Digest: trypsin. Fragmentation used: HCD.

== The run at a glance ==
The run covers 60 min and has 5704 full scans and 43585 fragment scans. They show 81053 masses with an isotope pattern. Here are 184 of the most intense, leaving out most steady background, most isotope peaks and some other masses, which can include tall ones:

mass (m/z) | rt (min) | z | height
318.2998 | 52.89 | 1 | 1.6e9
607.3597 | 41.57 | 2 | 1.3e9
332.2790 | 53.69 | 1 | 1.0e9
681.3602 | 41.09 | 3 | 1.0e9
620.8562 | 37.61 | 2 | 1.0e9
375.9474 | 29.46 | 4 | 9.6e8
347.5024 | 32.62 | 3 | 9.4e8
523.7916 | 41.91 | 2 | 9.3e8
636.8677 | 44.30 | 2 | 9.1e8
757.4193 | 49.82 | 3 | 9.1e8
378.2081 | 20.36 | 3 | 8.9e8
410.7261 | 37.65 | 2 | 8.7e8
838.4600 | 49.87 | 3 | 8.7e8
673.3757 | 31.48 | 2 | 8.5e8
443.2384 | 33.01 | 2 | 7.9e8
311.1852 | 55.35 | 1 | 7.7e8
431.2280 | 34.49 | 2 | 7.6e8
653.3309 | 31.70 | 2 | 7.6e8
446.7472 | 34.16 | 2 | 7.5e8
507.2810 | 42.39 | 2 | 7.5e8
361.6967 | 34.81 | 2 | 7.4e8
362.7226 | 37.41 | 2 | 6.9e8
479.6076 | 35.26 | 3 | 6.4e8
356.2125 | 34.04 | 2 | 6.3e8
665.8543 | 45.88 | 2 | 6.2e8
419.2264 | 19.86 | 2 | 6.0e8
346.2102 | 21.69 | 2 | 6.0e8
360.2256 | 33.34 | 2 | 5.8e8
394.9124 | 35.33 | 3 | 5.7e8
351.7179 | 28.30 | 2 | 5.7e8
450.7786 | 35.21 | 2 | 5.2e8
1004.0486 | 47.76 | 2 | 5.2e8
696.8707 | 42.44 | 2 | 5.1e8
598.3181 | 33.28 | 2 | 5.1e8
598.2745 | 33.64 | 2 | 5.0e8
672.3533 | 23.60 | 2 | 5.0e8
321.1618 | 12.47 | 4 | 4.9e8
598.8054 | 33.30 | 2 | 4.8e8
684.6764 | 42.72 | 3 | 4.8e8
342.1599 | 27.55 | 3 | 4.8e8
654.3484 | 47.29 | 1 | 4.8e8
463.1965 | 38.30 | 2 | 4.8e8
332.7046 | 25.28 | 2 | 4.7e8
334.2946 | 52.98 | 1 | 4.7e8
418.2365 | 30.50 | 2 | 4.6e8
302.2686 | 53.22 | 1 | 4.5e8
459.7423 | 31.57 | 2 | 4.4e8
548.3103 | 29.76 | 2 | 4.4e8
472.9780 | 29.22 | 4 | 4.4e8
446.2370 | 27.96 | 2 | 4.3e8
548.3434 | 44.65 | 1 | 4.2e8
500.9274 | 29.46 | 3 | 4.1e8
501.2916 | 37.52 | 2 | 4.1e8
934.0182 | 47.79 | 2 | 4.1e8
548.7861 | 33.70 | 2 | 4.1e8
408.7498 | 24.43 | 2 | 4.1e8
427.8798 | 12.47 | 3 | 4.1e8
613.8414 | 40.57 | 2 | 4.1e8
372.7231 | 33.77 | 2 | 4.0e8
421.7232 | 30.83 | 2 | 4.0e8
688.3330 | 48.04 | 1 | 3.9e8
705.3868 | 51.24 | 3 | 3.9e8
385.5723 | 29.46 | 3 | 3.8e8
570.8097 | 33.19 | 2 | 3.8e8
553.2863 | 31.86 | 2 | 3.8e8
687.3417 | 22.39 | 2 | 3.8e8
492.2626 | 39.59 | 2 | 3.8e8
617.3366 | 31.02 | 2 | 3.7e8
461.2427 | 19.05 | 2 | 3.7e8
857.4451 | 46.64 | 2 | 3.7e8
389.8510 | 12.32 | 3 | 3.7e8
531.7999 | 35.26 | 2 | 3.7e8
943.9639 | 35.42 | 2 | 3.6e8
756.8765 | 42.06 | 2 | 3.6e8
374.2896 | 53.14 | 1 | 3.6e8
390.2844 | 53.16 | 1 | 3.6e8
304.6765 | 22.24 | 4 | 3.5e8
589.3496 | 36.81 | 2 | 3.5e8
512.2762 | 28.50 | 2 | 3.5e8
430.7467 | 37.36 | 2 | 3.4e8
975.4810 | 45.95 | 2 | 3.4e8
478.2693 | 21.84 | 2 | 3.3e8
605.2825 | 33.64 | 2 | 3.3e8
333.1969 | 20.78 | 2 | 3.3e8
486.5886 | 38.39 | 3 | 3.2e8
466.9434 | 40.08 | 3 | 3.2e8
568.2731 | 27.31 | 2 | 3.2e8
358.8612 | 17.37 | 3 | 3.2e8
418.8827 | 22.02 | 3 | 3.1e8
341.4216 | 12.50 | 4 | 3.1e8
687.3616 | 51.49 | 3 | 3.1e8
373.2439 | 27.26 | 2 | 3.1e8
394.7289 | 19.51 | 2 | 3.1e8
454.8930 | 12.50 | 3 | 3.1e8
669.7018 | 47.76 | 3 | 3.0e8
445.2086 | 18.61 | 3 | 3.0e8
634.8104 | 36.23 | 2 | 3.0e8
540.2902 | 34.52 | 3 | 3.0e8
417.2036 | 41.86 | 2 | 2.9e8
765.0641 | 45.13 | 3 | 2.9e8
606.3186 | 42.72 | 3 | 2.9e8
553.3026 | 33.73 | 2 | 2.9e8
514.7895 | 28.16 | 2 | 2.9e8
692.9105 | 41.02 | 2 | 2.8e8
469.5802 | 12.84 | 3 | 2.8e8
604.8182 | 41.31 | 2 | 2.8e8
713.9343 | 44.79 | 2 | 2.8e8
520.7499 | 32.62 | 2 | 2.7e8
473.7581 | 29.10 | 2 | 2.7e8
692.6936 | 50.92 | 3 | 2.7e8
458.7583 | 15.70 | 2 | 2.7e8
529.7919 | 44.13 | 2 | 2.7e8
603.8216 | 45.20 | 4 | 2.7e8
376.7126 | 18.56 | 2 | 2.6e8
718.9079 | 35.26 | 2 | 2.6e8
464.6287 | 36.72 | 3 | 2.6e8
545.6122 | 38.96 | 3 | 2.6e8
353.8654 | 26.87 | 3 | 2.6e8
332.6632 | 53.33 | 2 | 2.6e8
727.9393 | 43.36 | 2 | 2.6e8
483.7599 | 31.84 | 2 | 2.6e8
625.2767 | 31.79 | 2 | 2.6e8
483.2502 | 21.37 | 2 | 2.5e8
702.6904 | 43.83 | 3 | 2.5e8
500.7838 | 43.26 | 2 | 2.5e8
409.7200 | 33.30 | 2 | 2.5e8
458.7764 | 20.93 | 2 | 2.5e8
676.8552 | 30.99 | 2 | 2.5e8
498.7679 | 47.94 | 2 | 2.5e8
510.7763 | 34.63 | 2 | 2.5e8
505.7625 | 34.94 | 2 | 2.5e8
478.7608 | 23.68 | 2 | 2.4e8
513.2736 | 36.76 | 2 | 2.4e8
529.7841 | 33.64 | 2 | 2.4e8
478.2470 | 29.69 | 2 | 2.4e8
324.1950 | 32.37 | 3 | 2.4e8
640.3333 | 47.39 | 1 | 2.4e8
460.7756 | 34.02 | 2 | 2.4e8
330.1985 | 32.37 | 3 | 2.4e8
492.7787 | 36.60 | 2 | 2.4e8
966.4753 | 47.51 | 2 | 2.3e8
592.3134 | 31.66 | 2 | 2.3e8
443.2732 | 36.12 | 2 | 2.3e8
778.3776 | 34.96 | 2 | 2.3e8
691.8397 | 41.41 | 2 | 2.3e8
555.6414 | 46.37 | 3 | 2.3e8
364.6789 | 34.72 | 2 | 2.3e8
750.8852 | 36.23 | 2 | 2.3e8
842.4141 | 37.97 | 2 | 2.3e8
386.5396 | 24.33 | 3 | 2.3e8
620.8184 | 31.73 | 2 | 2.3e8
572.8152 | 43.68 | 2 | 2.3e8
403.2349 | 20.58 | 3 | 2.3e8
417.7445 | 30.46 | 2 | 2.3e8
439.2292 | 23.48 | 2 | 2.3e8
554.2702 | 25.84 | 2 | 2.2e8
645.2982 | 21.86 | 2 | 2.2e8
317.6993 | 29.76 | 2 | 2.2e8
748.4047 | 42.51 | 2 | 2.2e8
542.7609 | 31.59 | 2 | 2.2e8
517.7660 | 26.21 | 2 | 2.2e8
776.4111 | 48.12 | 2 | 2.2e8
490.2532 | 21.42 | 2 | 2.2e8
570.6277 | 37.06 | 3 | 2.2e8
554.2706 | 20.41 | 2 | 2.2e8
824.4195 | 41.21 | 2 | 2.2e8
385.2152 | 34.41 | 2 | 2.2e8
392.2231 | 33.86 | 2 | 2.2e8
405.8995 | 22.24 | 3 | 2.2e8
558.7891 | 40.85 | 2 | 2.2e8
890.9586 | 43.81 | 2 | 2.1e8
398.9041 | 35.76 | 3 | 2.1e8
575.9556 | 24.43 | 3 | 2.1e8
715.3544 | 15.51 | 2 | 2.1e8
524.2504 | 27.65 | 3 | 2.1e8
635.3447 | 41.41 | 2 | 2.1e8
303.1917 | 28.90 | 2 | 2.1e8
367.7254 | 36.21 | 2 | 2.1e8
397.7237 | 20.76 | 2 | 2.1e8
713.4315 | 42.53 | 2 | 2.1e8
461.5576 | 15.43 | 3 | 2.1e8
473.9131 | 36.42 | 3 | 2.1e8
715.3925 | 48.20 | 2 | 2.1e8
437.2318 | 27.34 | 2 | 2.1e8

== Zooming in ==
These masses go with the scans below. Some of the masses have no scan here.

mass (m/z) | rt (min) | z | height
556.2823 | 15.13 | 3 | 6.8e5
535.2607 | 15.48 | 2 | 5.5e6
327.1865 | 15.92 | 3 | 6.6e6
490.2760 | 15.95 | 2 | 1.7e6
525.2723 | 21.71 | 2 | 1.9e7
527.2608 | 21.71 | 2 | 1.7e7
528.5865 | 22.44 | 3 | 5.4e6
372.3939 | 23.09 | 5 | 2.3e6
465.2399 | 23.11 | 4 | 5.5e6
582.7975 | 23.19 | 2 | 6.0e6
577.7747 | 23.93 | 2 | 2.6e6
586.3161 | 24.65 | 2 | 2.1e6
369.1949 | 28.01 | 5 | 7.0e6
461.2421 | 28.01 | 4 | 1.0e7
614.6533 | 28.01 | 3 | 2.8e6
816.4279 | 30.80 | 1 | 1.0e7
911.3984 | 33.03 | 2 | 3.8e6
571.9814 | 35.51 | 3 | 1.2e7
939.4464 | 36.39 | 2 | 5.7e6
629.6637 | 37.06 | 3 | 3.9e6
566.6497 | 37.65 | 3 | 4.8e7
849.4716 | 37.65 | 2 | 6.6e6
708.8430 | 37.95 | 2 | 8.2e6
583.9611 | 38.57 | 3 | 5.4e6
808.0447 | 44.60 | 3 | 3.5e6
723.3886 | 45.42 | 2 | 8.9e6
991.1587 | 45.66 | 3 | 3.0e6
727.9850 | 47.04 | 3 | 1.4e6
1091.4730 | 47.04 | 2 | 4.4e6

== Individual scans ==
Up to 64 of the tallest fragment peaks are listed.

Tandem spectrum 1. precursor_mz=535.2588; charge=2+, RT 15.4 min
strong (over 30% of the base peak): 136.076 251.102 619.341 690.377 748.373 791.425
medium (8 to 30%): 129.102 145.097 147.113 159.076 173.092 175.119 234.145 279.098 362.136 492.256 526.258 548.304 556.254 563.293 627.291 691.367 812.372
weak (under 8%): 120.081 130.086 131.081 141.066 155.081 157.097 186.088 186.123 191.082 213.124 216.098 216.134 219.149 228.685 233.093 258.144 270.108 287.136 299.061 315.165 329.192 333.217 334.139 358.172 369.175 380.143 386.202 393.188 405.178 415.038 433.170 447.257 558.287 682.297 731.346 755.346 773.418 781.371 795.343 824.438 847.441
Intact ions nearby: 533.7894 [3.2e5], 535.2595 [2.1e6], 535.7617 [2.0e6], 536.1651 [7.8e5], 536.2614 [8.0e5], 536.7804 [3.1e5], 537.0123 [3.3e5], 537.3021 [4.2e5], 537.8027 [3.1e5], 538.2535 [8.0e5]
Peptide: TGVGQAYAM[Oxidation]R
Assignment confidence: 0.99
Annotated peaks:
175.119,y1
393.188,y3
556.254,y4
627.291,y5
755.346,y6
812.372,y7
159.076,b2
258.144,b3
315.165,b4
329.192,y3-64
492.256,y4-64
563.293,y5-64
748.373,y7-64
795.343,y7-17
847.441,y8-64
141.066,b2-18
131.081,a2
526.258,prec-18^2+
136.076,Imm-Y

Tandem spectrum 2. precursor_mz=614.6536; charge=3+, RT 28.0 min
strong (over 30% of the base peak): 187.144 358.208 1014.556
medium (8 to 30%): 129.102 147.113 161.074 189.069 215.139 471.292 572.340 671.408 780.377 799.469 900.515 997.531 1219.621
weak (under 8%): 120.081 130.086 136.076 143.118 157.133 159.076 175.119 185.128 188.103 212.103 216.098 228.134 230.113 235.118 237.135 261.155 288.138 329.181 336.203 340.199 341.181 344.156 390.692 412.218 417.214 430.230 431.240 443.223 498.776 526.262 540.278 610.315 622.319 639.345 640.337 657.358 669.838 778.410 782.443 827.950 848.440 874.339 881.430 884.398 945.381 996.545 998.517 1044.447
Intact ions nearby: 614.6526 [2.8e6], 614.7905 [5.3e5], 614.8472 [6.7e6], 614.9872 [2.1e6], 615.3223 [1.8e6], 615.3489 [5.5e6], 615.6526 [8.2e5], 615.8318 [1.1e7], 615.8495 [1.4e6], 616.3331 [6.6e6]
Peptide: GMVVVHPGAITPHDHFK
Assignment confidence: 0.90
Annotated peaks:
147.113,y1
431.240,y3
780.377,y6
390.692,y6^2+
881.430,y7
1219.621,y11
610.315,y11^2+
189.069,b2
288.138,b3
848.440,b9
129.102,y1-18
130.086,y1-17
669.838,y12-18^2+
161.074,a2
120.081,Imm-F

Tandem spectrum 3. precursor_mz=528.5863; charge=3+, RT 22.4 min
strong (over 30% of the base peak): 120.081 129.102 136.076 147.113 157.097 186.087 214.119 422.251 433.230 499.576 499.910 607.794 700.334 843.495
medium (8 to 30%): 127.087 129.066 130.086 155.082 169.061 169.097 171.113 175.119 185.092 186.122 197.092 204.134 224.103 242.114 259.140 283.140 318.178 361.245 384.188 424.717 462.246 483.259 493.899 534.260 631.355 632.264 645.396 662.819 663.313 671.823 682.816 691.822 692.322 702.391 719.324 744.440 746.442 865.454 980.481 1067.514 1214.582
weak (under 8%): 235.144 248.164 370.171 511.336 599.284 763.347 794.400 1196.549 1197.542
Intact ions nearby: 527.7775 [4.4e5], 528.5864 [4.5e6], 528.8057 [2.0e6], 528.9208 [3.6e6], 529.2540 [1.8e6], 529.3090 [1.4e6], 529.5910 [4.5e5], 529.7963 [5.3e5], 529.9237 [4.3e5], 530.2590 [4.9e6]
Peptide: SPGQFSDYRVENGK
Assignment confidence: 0.99
Annotated peaks:
147.113,y1
204.134,y2
318.178,y3
702.391,y6
865.454,y7
433.230,y7^2+
980.481,y8
1067.514,y9
534.260,y9^2+
1214.582,y10
607.794,y10^2+
671.823,y11^2+
700.334,y12^2+
499.576,y13^3+
185.092,b2
242.114,b3
370.171,b4
719.324,b13^2+
129.102,y1-18
130.086,y1-17
186.122,y2-18
424.717,y7-17^2+
599.284,y10-17^2+
662.819,y11-18^2+
663.313,y11-17^2+
691.822,y12-17^2+
224.103,b3-18
157.097,a2
214.119,a3
127.087,int. PG-28
155.082,int. PG
186.087,int. GQ
283.140,int. PGQ
632.264,int. PGQFSD
120.081,Imm-F
136.076,Imm-Y
499.910,y13^3+ M+1
692.322,y12-17^2+ M+1

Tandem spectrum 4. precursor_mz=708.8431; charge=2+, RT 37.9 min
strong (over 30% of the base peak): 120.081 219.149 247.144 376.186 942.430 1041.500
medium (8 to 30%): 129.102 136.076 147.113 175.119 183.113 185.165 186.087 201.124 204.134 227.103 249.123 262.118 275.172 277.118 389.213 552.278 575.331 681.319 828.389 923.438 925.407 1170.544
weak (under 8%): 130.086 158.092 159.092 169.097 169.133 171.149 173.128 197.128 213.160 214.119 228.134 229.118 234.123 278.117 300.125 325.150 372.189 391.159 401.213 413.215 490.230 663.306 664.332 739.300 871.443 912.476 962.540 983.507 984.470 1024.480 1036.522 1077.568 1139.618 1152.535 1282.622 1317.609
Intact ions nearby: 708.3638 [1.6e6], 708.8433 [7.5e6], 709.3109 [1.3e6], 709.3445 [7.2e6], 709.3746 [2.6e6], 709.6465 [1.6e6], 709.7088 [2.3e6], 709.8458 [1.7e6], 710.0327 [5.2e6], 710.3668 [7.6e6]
Peptide: VFEVNFEYNAGK
Assignment confidence: 0.99
Annotated peaks:
147.113,y1
204.134,y2
275.172,y3
389.213,y4
552.278,y5
681.319,y6
828.389,y7
942.430,y8
1041.500,y9
1170.544,y10
1317.609,y11
247.144,b2
376.186,b3
129.102,y1-18
130.086,y1-17
372.189,y4-17
663.306,y6-18
925.407,y8-17
1024.480,y9-17
1152.535,y10-18
219.149,a2
158.092,int. NA-28
186.087,int. NA
201.124,int. EV-28
214.119,int. VN
229.118,int. EV
234.123,int. NF-28
249.123,int. FE-28
262.118,int. NF
277.118,int. FE
391.159,int. NFE
490.230,int. FEVN
120.081,Imm-F
136.076,Imm-Y

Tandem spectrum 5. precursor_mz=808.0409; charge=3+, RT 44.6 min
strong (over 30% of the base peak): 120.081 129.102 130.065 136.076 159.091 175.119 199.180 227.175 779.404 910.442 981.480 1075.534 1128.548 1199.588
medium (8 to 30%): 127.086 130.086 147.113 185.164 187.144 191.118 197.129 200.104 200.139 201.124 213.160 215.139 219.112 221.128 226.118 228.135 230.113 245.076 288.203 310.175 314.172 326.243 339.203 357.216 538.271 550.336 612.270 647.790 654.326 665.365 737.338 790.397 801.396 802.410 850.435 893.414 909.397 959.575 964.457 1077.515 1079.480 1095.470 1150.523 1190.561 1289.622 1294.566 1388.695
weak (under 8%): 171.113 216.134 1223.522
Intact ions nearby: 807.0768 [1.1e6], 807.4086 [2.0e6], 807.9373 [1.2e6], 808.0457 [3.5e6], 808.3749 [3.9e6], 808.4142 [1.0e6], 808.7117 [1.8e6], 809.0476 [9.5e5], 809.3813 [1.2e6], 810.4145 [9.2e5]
Peptide: SKGETFN[Deamidated]GSWQAFAMNDYVLR
Assignment confidence: 0.90
Annotated peaks:
175.119,y1
288.203,y2
550.336,y4
665.365,y5
779.404,y6
910.442,y7
981.480,y8
1128.548,y9
1199.588,y10
216.134,b2
909.397,b9
1095.470,b10
1223.522,b11
612.270,b11^2+
1294.566,b12
647.790,b12^2+
893.414,y7-17
964.457,y8-17
185.164,int. VL-28
191.118,int. AF-28
200.104,int. QA
213.160,int. VL
219.112,int. AF
120.081,Imm-F
136.076,Imm-Y
159.091,Imm-W

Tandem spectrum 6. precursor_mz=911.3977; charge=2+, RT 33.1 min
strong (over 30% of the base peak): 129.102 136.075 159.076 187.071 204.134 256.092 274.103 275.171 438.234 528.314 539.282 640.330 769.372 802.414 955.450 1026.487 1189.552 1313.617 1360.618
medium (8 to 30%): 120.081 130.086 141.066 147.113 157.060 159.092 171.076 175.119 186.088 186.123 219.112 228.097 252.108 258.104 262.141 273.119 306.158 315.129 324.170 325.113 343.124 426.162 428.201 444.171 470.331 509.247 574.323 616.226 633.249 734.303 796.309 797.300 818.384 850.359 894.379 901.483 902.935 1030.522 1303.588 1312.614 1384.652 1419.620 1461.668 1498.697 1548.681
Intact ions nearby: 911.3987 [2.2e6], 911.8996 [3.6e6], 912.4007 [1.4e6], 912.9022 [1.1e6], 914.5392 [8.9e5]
Peptide: DASSTGNYAWETTYAGK
Assignment confidence: 0.99
Annotated peaks:
147.113,y1
204.134,y2
275.171,y3
438.234,y4
539.282,y5
640.330,y6
769.372,y7
955.450,y8
1026.487,y9
1189.552,y10
1303.588,y11
1360.618,y12
1461.668,y13
1548.681,y14
187.071,b2
274.103,b3
633.249,b7
796.309,b8
129.102,y1-18
130.086,y1-17
186.123,y2-18
256.092,b3-18
343.124,b4-18
444.171,b5-18
616.226,b7-17
159.076,a2
273.119,int. TGN
136.075,Imm-Y
159.092,Imm-W

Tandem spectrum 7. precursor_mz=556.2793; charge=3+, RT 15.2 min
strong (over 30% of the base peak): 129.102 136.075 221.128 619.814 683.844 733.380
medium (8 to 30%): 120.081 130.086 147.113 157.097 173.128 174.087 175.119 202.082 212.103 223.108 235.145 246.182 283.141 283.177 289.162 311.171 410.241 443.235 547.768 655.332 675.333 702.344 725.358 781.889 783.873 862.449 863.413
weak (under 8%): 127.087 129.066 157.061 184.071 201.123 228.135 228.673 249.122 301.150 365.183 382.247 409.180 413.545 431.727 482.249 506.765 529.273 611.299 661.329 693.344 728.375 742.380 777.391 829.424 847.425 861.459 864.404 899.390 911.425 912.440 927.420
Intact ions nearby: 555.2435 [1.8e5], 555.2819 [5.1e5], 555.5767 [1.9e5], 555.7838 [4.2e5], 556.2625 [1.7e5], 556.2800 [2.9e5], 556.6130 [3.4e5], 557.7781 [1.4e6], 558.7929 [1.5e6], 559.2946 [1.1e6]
Peptide: NSVGAPENRPLNENR
Assignment confidence: 0.99
Annotated peaks:
175.119,y1
289.162,y2
742.380,y6
506.765,y8^2+
619.814,y10^2+
655.332,y11^2+
683.844,y12^2+
733.380,y13^2+
202.082,b2
301.150,b3
725.358,y6-17
611.299,y10-17^2+
675.333,y12-17^2+
184.071,b2-18
283.141,b3-18
174.087,a2
228.135,int. VGA

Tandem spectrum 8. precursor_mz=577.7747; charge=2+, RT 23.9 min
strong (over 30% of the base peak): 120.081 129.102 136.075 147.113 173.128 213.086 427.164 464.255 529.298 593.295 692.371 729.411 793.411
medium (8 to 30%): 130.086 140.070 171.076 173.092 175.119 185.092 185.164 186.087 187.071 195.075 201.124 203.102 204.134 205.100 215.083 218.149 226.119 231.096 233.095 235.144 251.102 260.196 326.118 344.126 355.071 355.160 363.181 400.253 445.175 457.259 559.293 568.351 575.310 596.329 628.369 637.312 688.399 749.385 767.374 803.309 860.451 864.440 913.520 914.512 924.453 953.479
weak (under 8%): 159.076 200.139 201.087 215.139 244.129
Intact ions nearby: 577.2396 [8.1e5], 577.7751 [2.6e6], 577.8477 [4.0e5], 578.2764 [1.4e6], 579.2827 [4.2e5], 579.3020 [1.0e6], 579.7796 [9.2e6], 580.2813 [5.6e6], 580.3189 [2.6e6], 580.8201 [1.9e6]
Peptide: ETMTVEGM[Oxidation]IK
Assignment confidence: 0.99
Annotated peaks:
147.113,y1
260.196,y2
464.255,y4
593.295,y5
793.411,y7
924.453,y8
231.096,b2
129.102,y1-18
130.086,y1-17
400.253,y4-64
529.298,y5-64
628.369,y6-64
729.411,y7-64
860.451,y8-64
213.086,b2-18
344.126,b3-18
445.175,b4-18
203.102,a2

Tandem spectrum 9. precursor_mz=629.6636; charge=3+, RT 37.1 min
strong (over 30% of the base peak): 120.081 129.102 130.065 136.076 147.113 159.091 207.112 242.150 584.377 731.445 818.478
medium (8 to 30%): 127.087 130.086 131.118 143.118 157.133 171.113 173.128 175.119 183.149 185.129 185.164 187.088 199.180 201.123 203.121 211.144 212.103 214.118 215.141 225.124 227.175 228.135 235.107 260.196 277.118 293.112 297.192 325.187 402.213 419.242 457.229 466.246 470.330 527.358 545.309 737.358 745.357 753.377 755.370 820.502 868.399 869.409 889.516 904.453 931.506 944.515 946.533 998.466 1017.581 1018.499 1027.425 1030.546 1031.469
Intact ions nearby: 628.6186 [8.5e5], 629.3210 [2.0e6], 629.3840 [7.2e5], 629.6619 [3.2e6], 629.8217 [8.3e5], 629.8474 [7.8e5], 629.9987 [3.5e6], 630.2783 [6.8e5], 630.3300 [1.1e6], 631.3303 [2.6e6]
Peptide: LQSHSTTWGASFGGPIIK
Assignment confidence: 0.99
Annotated peaks:
147.113,y1
260.196,y2
470.330,y4
527.358,y5
584.377,y6
731.445,y7
818.478,y8
889.516,y9
946.533,y10
242.150,b2
466.246,b4
755.370,b7
998.466,b9
129.102,y1-18
130.086,y1-17
225.124,b2-17
737.358,b7-18
183.149,int. PI-28
199.180,int. II-28
207.112,int. SF-28
211.144,int. PI
212.103,int. GGP
227.175,int. II
235.107,int. SF
325.187,int. GGPI
120.081,Imm-F
159.091,Imm-W

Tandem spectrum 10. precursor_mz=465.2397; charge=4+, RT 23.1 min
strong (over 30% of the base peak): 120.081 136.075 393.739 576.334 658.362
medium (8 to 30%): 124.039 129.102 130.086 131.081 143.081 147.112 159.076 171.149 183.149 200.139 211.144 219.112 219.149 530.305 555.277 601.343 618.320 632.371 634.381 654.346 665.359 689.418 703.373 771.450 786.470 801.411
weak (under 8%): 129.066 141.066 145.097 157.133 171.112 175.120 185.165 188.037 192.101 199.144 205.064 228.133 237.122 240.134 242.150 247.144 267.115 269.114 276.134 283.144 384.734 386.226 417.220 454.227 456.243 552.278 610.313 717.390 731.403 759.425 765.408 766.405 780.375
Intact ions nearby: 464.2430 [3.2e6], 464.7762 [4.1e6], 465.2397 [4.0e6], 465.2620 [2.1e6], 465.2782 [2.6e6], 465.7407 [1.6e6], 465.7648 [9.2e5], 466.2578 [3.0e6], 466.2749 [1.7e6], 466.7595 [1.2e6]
Compared with scan 2, the neutral mass is about 15.99 Da heavier. Recurring here: that scan's y1, y6 and y11^2+. Moved by the same mass: that scan's b2 to 205.064.
Peptide: GM[Oxidation]VVVHPGAITPHDHFK
Assignment confidence: 0.90
Annotated peaks:
147.112,y1
780.375,y6
610.313,y11^2+
205.064,b2
129.102,y1-18
130.086,y1-17
141.066,b2-64
240.134,b3-64
276.134,a3
120.081,Imm-F

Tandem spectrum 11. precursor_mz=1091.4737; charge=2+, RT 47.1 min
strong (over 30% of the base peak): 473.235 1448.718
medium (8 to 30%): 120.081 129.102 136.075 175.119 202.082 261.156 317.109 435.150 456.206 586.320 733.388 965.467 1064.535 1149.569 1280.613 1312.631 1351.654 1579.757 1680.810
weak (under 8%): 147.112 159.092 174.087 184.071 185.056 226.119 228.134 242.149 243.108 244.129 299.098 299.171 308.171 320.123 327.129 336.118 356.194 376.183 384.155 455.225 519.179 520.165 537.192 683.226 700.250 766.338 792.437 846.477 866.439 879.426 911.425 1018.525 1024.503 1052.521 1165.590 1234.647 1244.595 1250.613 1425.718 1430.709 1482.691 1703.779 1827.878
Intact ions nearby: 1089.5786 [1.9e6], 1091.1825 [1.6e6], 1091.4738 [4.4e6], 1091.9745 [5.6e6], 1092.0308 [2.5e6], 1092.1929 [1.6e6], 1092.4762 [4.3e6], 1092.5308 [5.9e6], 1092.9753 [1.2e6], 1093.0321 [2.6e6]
Peptide: NSDYGYMADFGDIFLPDNK
Assignment confidence: 0.99
Annotated peaks:
147.112,y1
261.156,y2
376.183,y3
473.235,y4
586.320,y5
733.388,y6
846.477,y7
1018.525,y9
1165.590,y10
1280.613,y11
1351.654,y12
1482.691,y13
202.082,b2
317.109,b3
537.192,b5
700.250,b6
129.102,y1-18
244.129,y2-17
455.225,y4-18
456.206,y4-17
184.071,b2-18
185.056,b2-17
299.098,b3-18
519.179,b5-18
520.165,b5-17
683.226,b6-17
174.087,a2
320.123,int. DFG
327.129,int. PDN
336.118,int. DYG
384.155,int. YGY
435.150,int. DFGD
120.081,Imm-F
136.075,Imm-Y

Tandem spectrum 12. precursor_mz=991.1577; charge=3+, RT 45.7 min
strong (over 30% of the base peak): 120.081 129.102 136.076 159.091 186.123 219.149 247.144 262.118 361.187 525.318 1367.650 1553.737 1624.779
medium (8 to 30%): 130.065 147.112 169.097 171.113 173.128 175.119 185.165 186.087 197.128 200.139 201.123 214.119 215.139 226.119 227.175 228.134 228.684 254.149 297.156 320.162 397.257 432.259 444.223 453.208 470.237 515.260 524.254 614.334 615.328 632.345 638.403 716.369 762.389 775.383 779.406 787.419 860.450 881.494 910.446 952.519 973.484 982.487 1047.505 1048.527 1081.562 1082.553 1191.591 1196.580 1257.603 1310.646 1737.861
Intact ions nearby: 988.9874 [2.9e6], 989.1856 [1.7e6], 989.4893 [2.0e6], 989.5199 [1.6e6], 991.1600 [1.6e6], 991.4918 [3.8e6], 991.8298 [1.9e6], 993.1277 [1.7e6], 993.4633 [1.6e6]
Peptide: VFNVTAFVGGGANIAWGNDEANEIGAHIK
Assignment confidence: 0.99
Annotated peaks:
147.112,y1
397.257,y3
525.318,y5
638.403,y6
881.494,y8
952.519,y9
1081.562,y10
1196.580,y11
1310.646,y12
1367.650,y13
1553.737,y14
1624.779,y15
1737.861,y16
1047.505,y21^2+
247.144,b2
361.187,b3
632.345,b6
779.406,b7
129.102,y1-18
614.334,b6-18
762.389,b7-17
860.450,b8-18
219.149,a2
171.113,int. IG
173.128,int. VT-28
186.087,int. AN
186.123,int. NV-28
200.139,int. NI-28
201.123,int. VT
214.119,int. NV
228.134,int. NI
262.118,int. FN
320.162,int. TAF
120.081,Imm-F
159.091,Imm-W

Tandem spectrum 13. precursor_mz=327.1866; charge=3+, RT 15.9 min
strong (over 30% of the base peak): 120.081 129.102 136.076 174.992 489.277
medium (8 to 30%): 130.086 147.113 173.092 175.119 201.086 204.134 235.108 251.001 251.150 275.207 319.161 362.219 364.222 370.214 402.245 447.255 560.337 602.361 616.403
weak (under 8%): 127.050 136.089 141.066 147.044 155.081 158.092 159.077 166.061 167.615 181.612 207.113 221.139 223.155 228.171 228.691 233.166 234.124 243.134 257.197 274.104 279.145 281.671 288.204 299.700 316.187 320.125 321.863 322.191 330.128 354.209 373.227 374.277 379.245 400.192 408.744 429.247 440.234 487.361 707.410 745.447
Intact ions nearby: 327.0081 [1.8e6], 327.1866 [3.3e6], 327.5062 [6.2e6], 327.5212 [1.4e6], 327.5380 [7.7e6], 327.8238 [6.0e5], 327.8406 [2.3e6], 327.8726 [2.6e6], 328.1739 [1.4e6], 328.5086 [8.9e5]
Peptide: YAEELVKK
Assignment confidence: 0.99
Annotated peaks:
147.113,y1
275.207,y2
374.277,y3
487.361,y4
616.403,y5
745.447,y6
373.227,y6^2+
408.744,y7^2+
235.108,b2
129.102,y1-18
130.086,y1-17
257.197,y2-18
299.700,y5-18^2+
364.222,y6-18^2+
207.113,a2
330.128,int. AEE
136.076,Imm-Y

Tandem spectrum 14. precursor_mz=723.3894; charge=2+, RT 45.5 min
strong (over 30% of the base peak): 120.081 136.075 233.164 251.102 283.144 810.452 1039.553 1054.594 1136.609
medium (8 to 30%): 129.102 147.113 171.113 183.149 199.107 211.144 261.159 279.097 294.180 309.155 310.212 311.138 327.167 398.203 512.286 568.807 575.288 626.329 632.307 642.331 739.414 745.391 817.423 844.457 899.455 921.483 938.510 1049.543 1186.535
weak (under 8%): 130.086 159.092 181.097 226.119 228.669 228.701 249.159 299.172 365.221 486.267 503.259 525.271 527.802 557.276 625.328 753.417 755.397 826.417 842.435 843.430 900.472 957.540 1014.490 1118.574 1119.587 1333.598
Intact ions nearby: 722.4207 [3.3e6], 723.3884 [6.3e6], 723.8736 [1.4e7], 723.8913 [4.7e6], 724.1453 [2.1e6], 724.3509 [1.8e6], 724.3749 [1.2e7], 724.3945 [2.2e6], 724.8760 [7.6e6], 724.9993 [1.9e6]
Peptide: DYLPLVLGPEAMK
Assignment confidence: 0.99
Annotated peaks:
147.113,y1
575.288,y5
632.307,y6
745.391,y7
844.457,y8
957.540,y9
1054.594,y10
527.802,y10^2+
279.097,b2
129.102,y1-18
130.086,y1-17
557.276,y5-18
251.102,a2
310.212,int. PLV
136.075,Imm-Y

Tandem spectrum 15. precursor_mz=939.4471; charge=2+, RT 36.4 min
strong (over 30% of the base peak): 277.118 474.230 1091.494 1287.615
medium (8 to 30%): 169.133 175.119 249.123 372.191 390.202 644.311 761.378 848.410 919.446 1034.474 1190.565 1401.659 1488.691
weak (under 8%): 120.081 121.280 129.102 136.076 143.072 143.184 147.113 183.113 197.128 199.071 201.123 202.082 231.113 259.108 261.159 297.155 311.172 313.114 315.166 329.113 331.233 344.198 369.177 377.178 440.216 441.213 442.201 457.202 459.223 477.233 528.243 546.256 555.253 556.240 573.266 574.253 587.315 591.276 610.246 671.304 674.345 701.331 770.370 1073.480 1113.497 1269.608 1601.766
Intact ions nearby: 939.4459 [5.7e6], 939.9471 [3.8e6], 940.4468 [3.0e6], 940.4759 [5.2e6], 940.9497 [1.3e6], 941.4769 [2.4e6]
Peptide: EFLSNPVGDASSSLPSDR
Assignment confidence: 0.99
Annotated peaks:
175.119,y1
377.178,y3
474.230,y4
587.315,y5
674.345,y6
761.378,y7
848.410,y8
919.446,y9
1034.474,y10
1091.494,y11
546.256,y11^2+
1190.565,y12
1287.615,y13
644.311,y13^2+
1401.659,y14
701.331,y14^2+
1488.691,y15
1601.766,y16
277.118,b2
390.202,b3
477.233,b4
591.276,b5
457.202,y4-17
1073.480,y11-18
1269.608,y13-18
259.108,b2-18
372.191,b3-18
459.223,b4-18
573.266,b5-18
574.253,b5-17
671.304,b6-17
770.370,b7-17
249.123,a2
169.133,int. PV-28
183.113,int. LS-18
197.128,int. PV
201.123,int. LS
202.082,int. SN
261.159,int. FL
297.155,int. LSN-18
311.172,int. NPV
315.166,int. LSN
369.177,int. PVGD
440.216,int. PVGDA
120.081,Imm-F

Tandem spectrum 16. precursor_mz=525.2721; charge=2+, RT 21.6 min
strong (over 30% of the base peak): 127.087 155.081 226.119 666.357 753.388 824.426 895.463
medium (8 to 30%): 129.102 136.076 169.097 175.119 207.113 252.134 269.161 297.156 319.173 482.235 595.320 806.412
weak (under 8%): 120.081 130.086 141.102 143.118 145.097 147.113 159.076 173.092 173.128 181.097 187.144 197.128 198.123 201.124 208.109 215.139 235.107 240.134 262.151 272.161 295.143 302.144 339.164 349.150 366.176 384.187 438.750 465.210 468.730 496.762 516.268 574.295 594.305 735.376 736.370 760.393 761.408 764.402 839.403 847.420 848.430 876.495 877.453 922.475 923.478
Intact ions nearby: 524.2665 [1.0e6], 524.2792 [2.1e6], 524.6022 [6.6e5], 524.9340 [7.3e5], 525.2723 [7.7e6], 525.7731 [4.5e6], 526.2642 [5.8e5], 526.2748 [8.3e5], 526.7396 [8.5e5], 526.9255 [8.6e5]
Peptide: GPAASALYGSR
Assignment confidence: 0.99
Annotated peaks:
175.119,y1
262.151,y2
319.173,y3
482.235,y4
595.320,y5
666.357,y6
753.388,y7
824.426,y8
895.463,y9
496.762,y10^2+
155.081,b2
226.119,b3
297.156,b4
384.187,b5
302.144,y3-17
465.210,y4-17
735.376,y7-18
806.412,y8-18
877.453,y9-18
208.109,b3-18
366.176,b5-18
127.087,a2
198.123,a3
269.161,a4
516.268,prec-18^2+
141.102,int. PA-28
159.076,int. AS
169.097,int. PA
240.134,int. PAA
272.161,int. SAL
136.076,Imm-Y

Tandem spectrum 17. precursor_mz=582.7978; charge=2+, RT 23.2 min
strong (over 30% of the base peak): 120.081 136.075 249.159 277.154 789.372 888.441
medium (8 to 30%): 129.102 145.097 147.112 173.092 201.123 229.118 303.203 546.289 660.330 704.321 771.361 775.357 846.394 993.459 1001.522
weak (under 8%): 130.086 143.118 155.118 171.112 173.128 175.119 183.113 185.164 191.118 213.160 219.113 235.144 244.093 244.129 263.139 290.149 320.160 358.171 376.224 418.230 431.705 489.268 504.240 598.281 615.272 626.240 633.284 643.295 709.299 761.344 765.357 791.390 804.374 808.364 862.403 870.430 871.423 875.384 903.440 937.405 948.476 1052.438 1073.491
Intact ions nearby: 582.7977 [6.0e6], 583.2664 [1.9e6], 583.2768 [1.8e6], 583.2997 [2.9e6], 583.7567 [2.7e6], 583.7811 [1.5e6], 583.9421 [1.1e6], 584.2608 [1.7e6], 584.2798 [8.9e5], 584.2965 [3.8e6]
Peptide: YLVENGADGVK
Assignment confidence: 0.99
Annotated peaks:
147.112,y1
303.203,y3
418.230,y4
489.268,y5
546.289,y6
660.330,y7
789.372,y8
888.441,y9
1001.522,y10
277.154,b2
376.224,b3
129.102,y1-18
130.086,y1-17
771.361,y8-18
870.430,y9-18
871.423,y9-17
249.159,a2
185.164,int. LV-28
201.123,int. VE-28
213.160,int. LV
229.118,int. VE
244.093,int. EN
136.075,Imm-Y

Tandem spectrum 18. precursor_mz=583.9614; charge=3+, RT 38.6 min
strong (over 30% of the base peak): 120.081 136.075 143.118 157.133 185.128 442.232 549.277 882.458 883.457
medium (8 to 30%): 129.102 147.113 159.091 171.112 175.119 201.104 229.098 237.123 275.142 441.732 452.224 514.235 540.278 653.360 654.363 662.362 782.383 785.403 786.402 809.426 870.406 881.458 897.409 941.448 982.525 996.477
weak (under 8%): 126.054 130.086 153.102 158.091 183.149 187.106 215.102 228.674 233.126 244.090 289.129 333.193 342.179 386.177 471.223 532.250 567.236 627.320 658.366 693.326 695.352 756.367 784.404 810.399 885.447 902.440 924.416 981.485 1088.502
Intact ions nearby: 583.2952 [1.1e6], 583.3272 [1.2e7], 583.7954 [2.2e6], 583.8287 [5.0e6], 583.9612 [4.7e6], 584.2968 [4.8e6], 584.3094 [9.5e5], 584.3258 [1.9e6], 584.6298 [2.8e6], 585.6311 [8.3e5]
Peptide: TFHQLENAFLPYNR
Assignment confidence: 0.99
Annotated peaks:
175.119,y1
452.224,y3
549.277,y4
275.142,y4^2+
662.362,y5
809.426,y6
386.177,b3
514.235,b4
627.320,b5
756.367,b6
870.406,b7
941.448,b8
471.223,b8^2+
1088.502,b9
158.091,y1-17
532.250,y4-17
924.416,b8-17
120.081,Imm-F
136.075,Imm-Y

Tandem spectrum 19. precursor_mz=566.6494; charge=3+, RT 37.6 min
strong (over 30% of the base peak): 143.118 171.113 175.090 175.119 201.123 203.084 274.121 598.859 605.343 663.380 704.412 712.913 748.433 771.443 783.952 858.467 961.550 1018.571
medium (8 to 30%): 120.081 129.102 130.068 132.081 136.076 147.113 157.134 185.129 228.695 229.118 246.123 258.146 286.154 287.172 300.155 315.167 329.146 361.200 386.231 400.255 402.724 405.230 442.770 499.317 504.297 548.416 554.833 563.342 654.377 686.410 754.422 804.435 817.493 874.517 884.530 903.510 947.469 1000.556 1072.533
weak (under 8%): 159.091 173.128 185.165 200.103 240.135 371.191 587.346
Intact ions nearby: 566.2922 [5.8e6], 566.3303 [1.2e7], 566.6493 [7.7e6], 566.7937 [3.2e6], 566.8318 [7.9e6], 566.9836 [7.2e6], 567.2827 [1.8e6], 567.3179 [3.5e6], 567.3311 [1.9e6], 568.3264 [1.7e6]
Peptide: MAAVEAQLLPETLRR
Assignment confidence: 0.99
Annotated peaks:
175.119,y1
771.443,y6
386.231,y6^2+
884.530,y7
442.770,y7^2+
499.317,y8^2+
563.342,y9^2+
598.859,y10^2+
663.380,y11^2+
712.913,y12^2+
748.433,y13^2+
783.952,y14^2+
203.084,b2
274.121,b3
754.422,y6-17
554.833,y9-17^2+
654.377,y11-18^2+
175.090,a2
246.123,a3
143.118,int. AV-28
171.113,int. AV
200.103,int. AQ
201.123,int. VE-28
229.118,int. VE
300.155,int. AVE
329.146,int. EAQ
371.191,int. AAVE

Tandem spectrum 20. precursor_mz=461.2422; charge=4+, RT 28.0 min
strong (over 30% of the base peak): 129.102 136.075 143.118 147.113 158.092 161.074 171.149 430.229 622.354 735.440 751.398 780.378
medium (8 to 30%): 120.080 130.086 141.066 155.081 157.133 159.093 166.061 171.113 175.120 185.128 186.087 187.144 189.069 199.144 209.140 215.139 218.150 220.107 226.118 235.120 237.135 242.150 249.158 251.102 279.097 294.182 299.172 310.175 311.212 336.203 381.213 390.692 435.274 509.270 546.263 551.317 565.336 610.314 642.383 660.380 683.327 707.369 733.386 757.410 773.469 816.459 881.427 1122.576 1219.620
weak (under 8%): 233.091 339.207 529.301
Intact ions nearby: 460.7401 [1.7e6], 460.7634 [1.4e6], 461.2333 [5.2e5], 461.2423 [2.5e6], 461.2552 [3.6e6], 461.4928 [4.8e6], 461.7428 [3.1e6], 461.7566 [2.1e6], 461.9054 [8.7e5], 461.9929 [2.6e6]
Same neutral mass as scan 2, in a different charge state and at about the same time. Recurring here: that scan's b2, y1, y6, y6^2+, y7, y11 and y11^2+.
Peptide: GMVVVHPGAITPHDHFK
Assignment confidence: 0.99
Annotated peaks:
147.113,y1
294.182,y2
546.263,y4
683.327,y5
780.378,y6
390.692,y6^2+
881.427,y7
1122.576,y10
1219.620,y11
610.314,y11^2+
189.069,b2
129.102,y1-18
130.086,y1-17
161.074,a2
226.118,int. PGA
242.150,int. GAI
336.203,int. VVH
435.274,int. VVVH
120.080,Imm-F

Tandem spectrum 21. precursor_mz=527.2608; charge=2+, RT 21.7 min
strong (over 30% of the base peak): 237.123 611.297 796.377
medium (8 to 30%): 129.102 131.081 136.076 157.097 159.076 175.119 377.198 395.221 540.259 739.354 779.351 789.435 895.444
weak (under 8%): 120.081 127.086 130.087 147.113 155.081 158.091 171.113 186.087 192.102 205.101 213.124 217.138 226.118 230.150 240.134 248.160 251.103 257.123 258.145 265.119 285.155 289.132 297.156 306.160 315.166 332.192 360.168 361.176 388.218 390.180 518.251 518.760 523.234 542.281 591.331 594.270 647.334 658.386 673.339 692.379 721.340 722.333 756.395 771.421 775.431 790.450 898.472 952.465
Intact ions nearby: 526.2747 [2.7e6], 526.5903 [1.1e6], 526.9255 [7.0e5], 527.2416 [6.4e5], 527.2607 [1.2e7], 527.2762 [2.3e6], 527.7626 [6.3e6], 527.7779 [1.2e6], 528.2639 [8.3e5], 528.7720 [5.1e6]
Compared with scan 1, the neutral mass is about 16.00 Da lighter. The peaks in common include that scan's b2, b3, b4 and y1. Shifted by that mass: scan 1's y3 to 377.198, y4 to 540.259, y5 to 611.297, y6 to 739.354, y7 to 796.377.
Peptide: TGVGQAYAMR
Assignment confidence: 0.99
Annotated peaks:
175.119,y1
306.160,y2
377.198,y3
540.259,y4
611.297,y5
739.354,y6
796.377,y7
895.444,y8
952.465,y9
159.076,b2
258.145,b3
315.166,b4
158.091,y1-17
289.132,y2-17
360.168,y3-17
523.234,y4-17
594.270,y5-17
722.333,y6-17
779.351,y7-17
390.180,y7-17^2+
240.134,b3-18
297.156,b4-18
131.081,a2
230.150,a3
518.251,prec-18^2+
129.102,int. GV-28
157.097,int. GV
186.087,int. GQ
257.123,int. GQA
285.155,int. VGQ
136.076,Imm-Y

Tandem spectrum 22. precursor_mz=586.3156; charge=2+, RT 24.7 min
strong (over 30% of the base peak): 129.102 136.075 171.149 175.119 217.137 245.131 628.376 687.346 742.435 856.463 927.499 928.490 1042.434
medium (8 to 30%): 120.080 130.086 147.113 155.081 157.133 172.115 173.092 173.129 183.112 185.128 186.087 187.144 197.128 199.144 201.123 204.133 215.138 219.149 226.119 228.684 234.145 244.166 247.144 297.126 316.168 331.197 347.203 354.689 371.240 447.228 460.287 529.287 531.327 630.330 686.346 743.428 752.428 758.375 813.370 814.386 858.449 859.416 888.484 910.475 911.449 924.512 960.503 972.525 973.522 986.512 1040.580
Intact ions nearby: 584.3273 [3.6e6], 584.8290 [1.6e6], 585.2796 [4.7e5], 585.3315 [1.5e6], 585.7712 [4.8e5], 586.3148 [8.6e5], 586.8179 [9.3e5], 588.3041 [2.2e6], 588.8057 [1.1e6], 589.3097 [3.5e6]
Peptide: MLANNPAIATR
Assignment confidence: 0.99
Annotated peaks:
175.119,y1
347.203,y3
460.287,y4
531.327,y5
628.376,y6
856.463,y8
927.499,y9
1040.580,y10
245.131,b2
316.168,b3
910.475,y9-17
217.137,a2

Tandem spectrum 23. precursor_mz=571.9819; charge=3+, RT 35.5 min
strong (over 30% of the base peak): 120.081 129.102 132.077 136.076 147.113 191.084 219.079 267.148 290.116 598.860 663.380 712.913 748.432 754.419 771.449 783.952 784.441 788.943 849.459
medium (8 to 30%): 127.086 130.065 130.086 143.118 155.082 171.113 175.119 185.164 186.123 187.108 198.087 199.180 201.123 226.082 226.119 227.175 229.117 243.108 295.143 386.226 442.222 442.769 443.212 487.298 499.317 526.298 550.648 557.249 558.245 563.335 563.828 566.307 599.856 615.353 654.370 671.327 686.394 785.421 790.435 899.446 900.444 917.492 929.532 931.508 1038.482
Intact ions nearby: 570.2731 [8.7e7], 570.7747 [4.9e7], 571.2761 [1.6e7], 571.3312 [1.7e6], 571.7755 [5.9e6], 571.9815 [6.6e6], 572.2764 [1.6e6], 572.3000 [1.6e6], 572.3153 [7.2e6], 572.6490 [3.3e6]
Compared with scan 19, the neutral mass is about 16.00 Da heavier. Shared peaks include that scan's y6^2+, y7^2+, y9^2+, y10^2+, y11^2+, y12^2+, y13^2+ and y14^2+. Moved by the same mass: that scan's b2 to 219.079, b3 to 290.116.
Peptide: M[Oxidation]AAVEAQLLPETLRR
Assignment confidence: 0.99
Annotated peaks:
175.119,y1
771.449,y6
386.226,y6^2+
442.769,y7^2+
563.335,y9^2+
598.860,y10^2+
663.380,y11^2+
712.913,y12^2+
748.432,y13^2+
783.952,y14^2+
219.079,b2
290.116,b3
754.419,y6-17
654.370,y11-18^2+
155.082,b2-64
226.119,b3-64
191.084,a2
550.648,prec-64^3+
566.307,prec-17^3+
143.118,int. AV-28
171.113,int. AV
199.180,int. LL-28
201.123,int. VE-28
227.175,int. LL
229.117,int. VE

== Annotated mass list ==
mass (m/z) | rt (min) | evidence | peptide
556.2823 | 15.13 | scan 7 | NSVGAPENRPLNENR
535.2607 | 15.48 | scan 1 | TGVGQAYAM[Oxidation]R
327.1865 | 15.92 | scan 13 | YAEELVKK
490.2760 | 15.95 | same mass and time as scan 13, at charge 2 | YAEELVKK
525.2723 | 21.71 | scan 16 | GPAASALYGSR
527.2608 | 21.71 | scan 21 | TGVGQAYAMR
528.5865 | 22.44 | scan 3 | SPGQFSDYRVENGK
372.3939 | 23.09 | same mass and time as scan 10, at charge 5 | GM[Oxidation]VVVHPGAITPHDHFK
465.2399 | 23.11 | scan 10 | GM[Oxidation]VVVHPGAITPHDHFK
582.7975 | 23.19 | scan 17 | YLVENGADGVK
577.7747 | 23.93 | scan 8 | ETMTVEGM[Oxidation]IK
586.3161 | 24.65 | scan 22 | MLANNPAIATR
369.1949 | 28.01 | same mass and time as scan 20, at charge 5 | GMVVVHPGAITPHDHFK
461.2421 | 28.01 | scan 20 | GMVVVHPGAITPHDHFK
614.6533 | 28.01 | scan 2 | GMVVVHPGAITPHDHFK
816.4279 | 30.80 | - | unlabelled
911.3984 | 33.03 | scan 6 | DASSTGNYAWETTYAGK
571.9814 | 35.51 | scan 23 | M[Oxidation]AAVEAQLLPETLRR
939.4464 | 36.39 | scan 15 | EFLSNPVGDASSSLPSDR
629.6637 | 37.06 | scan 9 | LQSHSTTWGASFGGPIIK
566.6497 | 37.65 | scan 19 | MAAVEAQLLPETLRR
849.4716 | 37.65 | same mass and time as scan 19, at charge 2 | MAAVEAQLLPETLRR
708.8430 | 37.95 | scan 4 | VFEVNFEYNAGK
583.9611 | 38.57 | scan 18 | TFHQLENAFLPYNR
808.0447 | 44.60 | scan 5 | SKGETFN[Deamidated]GSWQAFAMNDYVLR
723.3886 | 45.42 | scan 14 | DYLPLVLGPEAMK
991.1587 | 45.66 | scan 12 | VFNVTAFVGGGANIAWGNDEANEIGAHIK
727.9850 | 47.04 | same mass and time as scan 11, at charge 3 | NSDYGYMADFGDIFLPDNK
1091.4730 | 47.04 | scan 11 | NSDYGYMADFGDIFLPDNK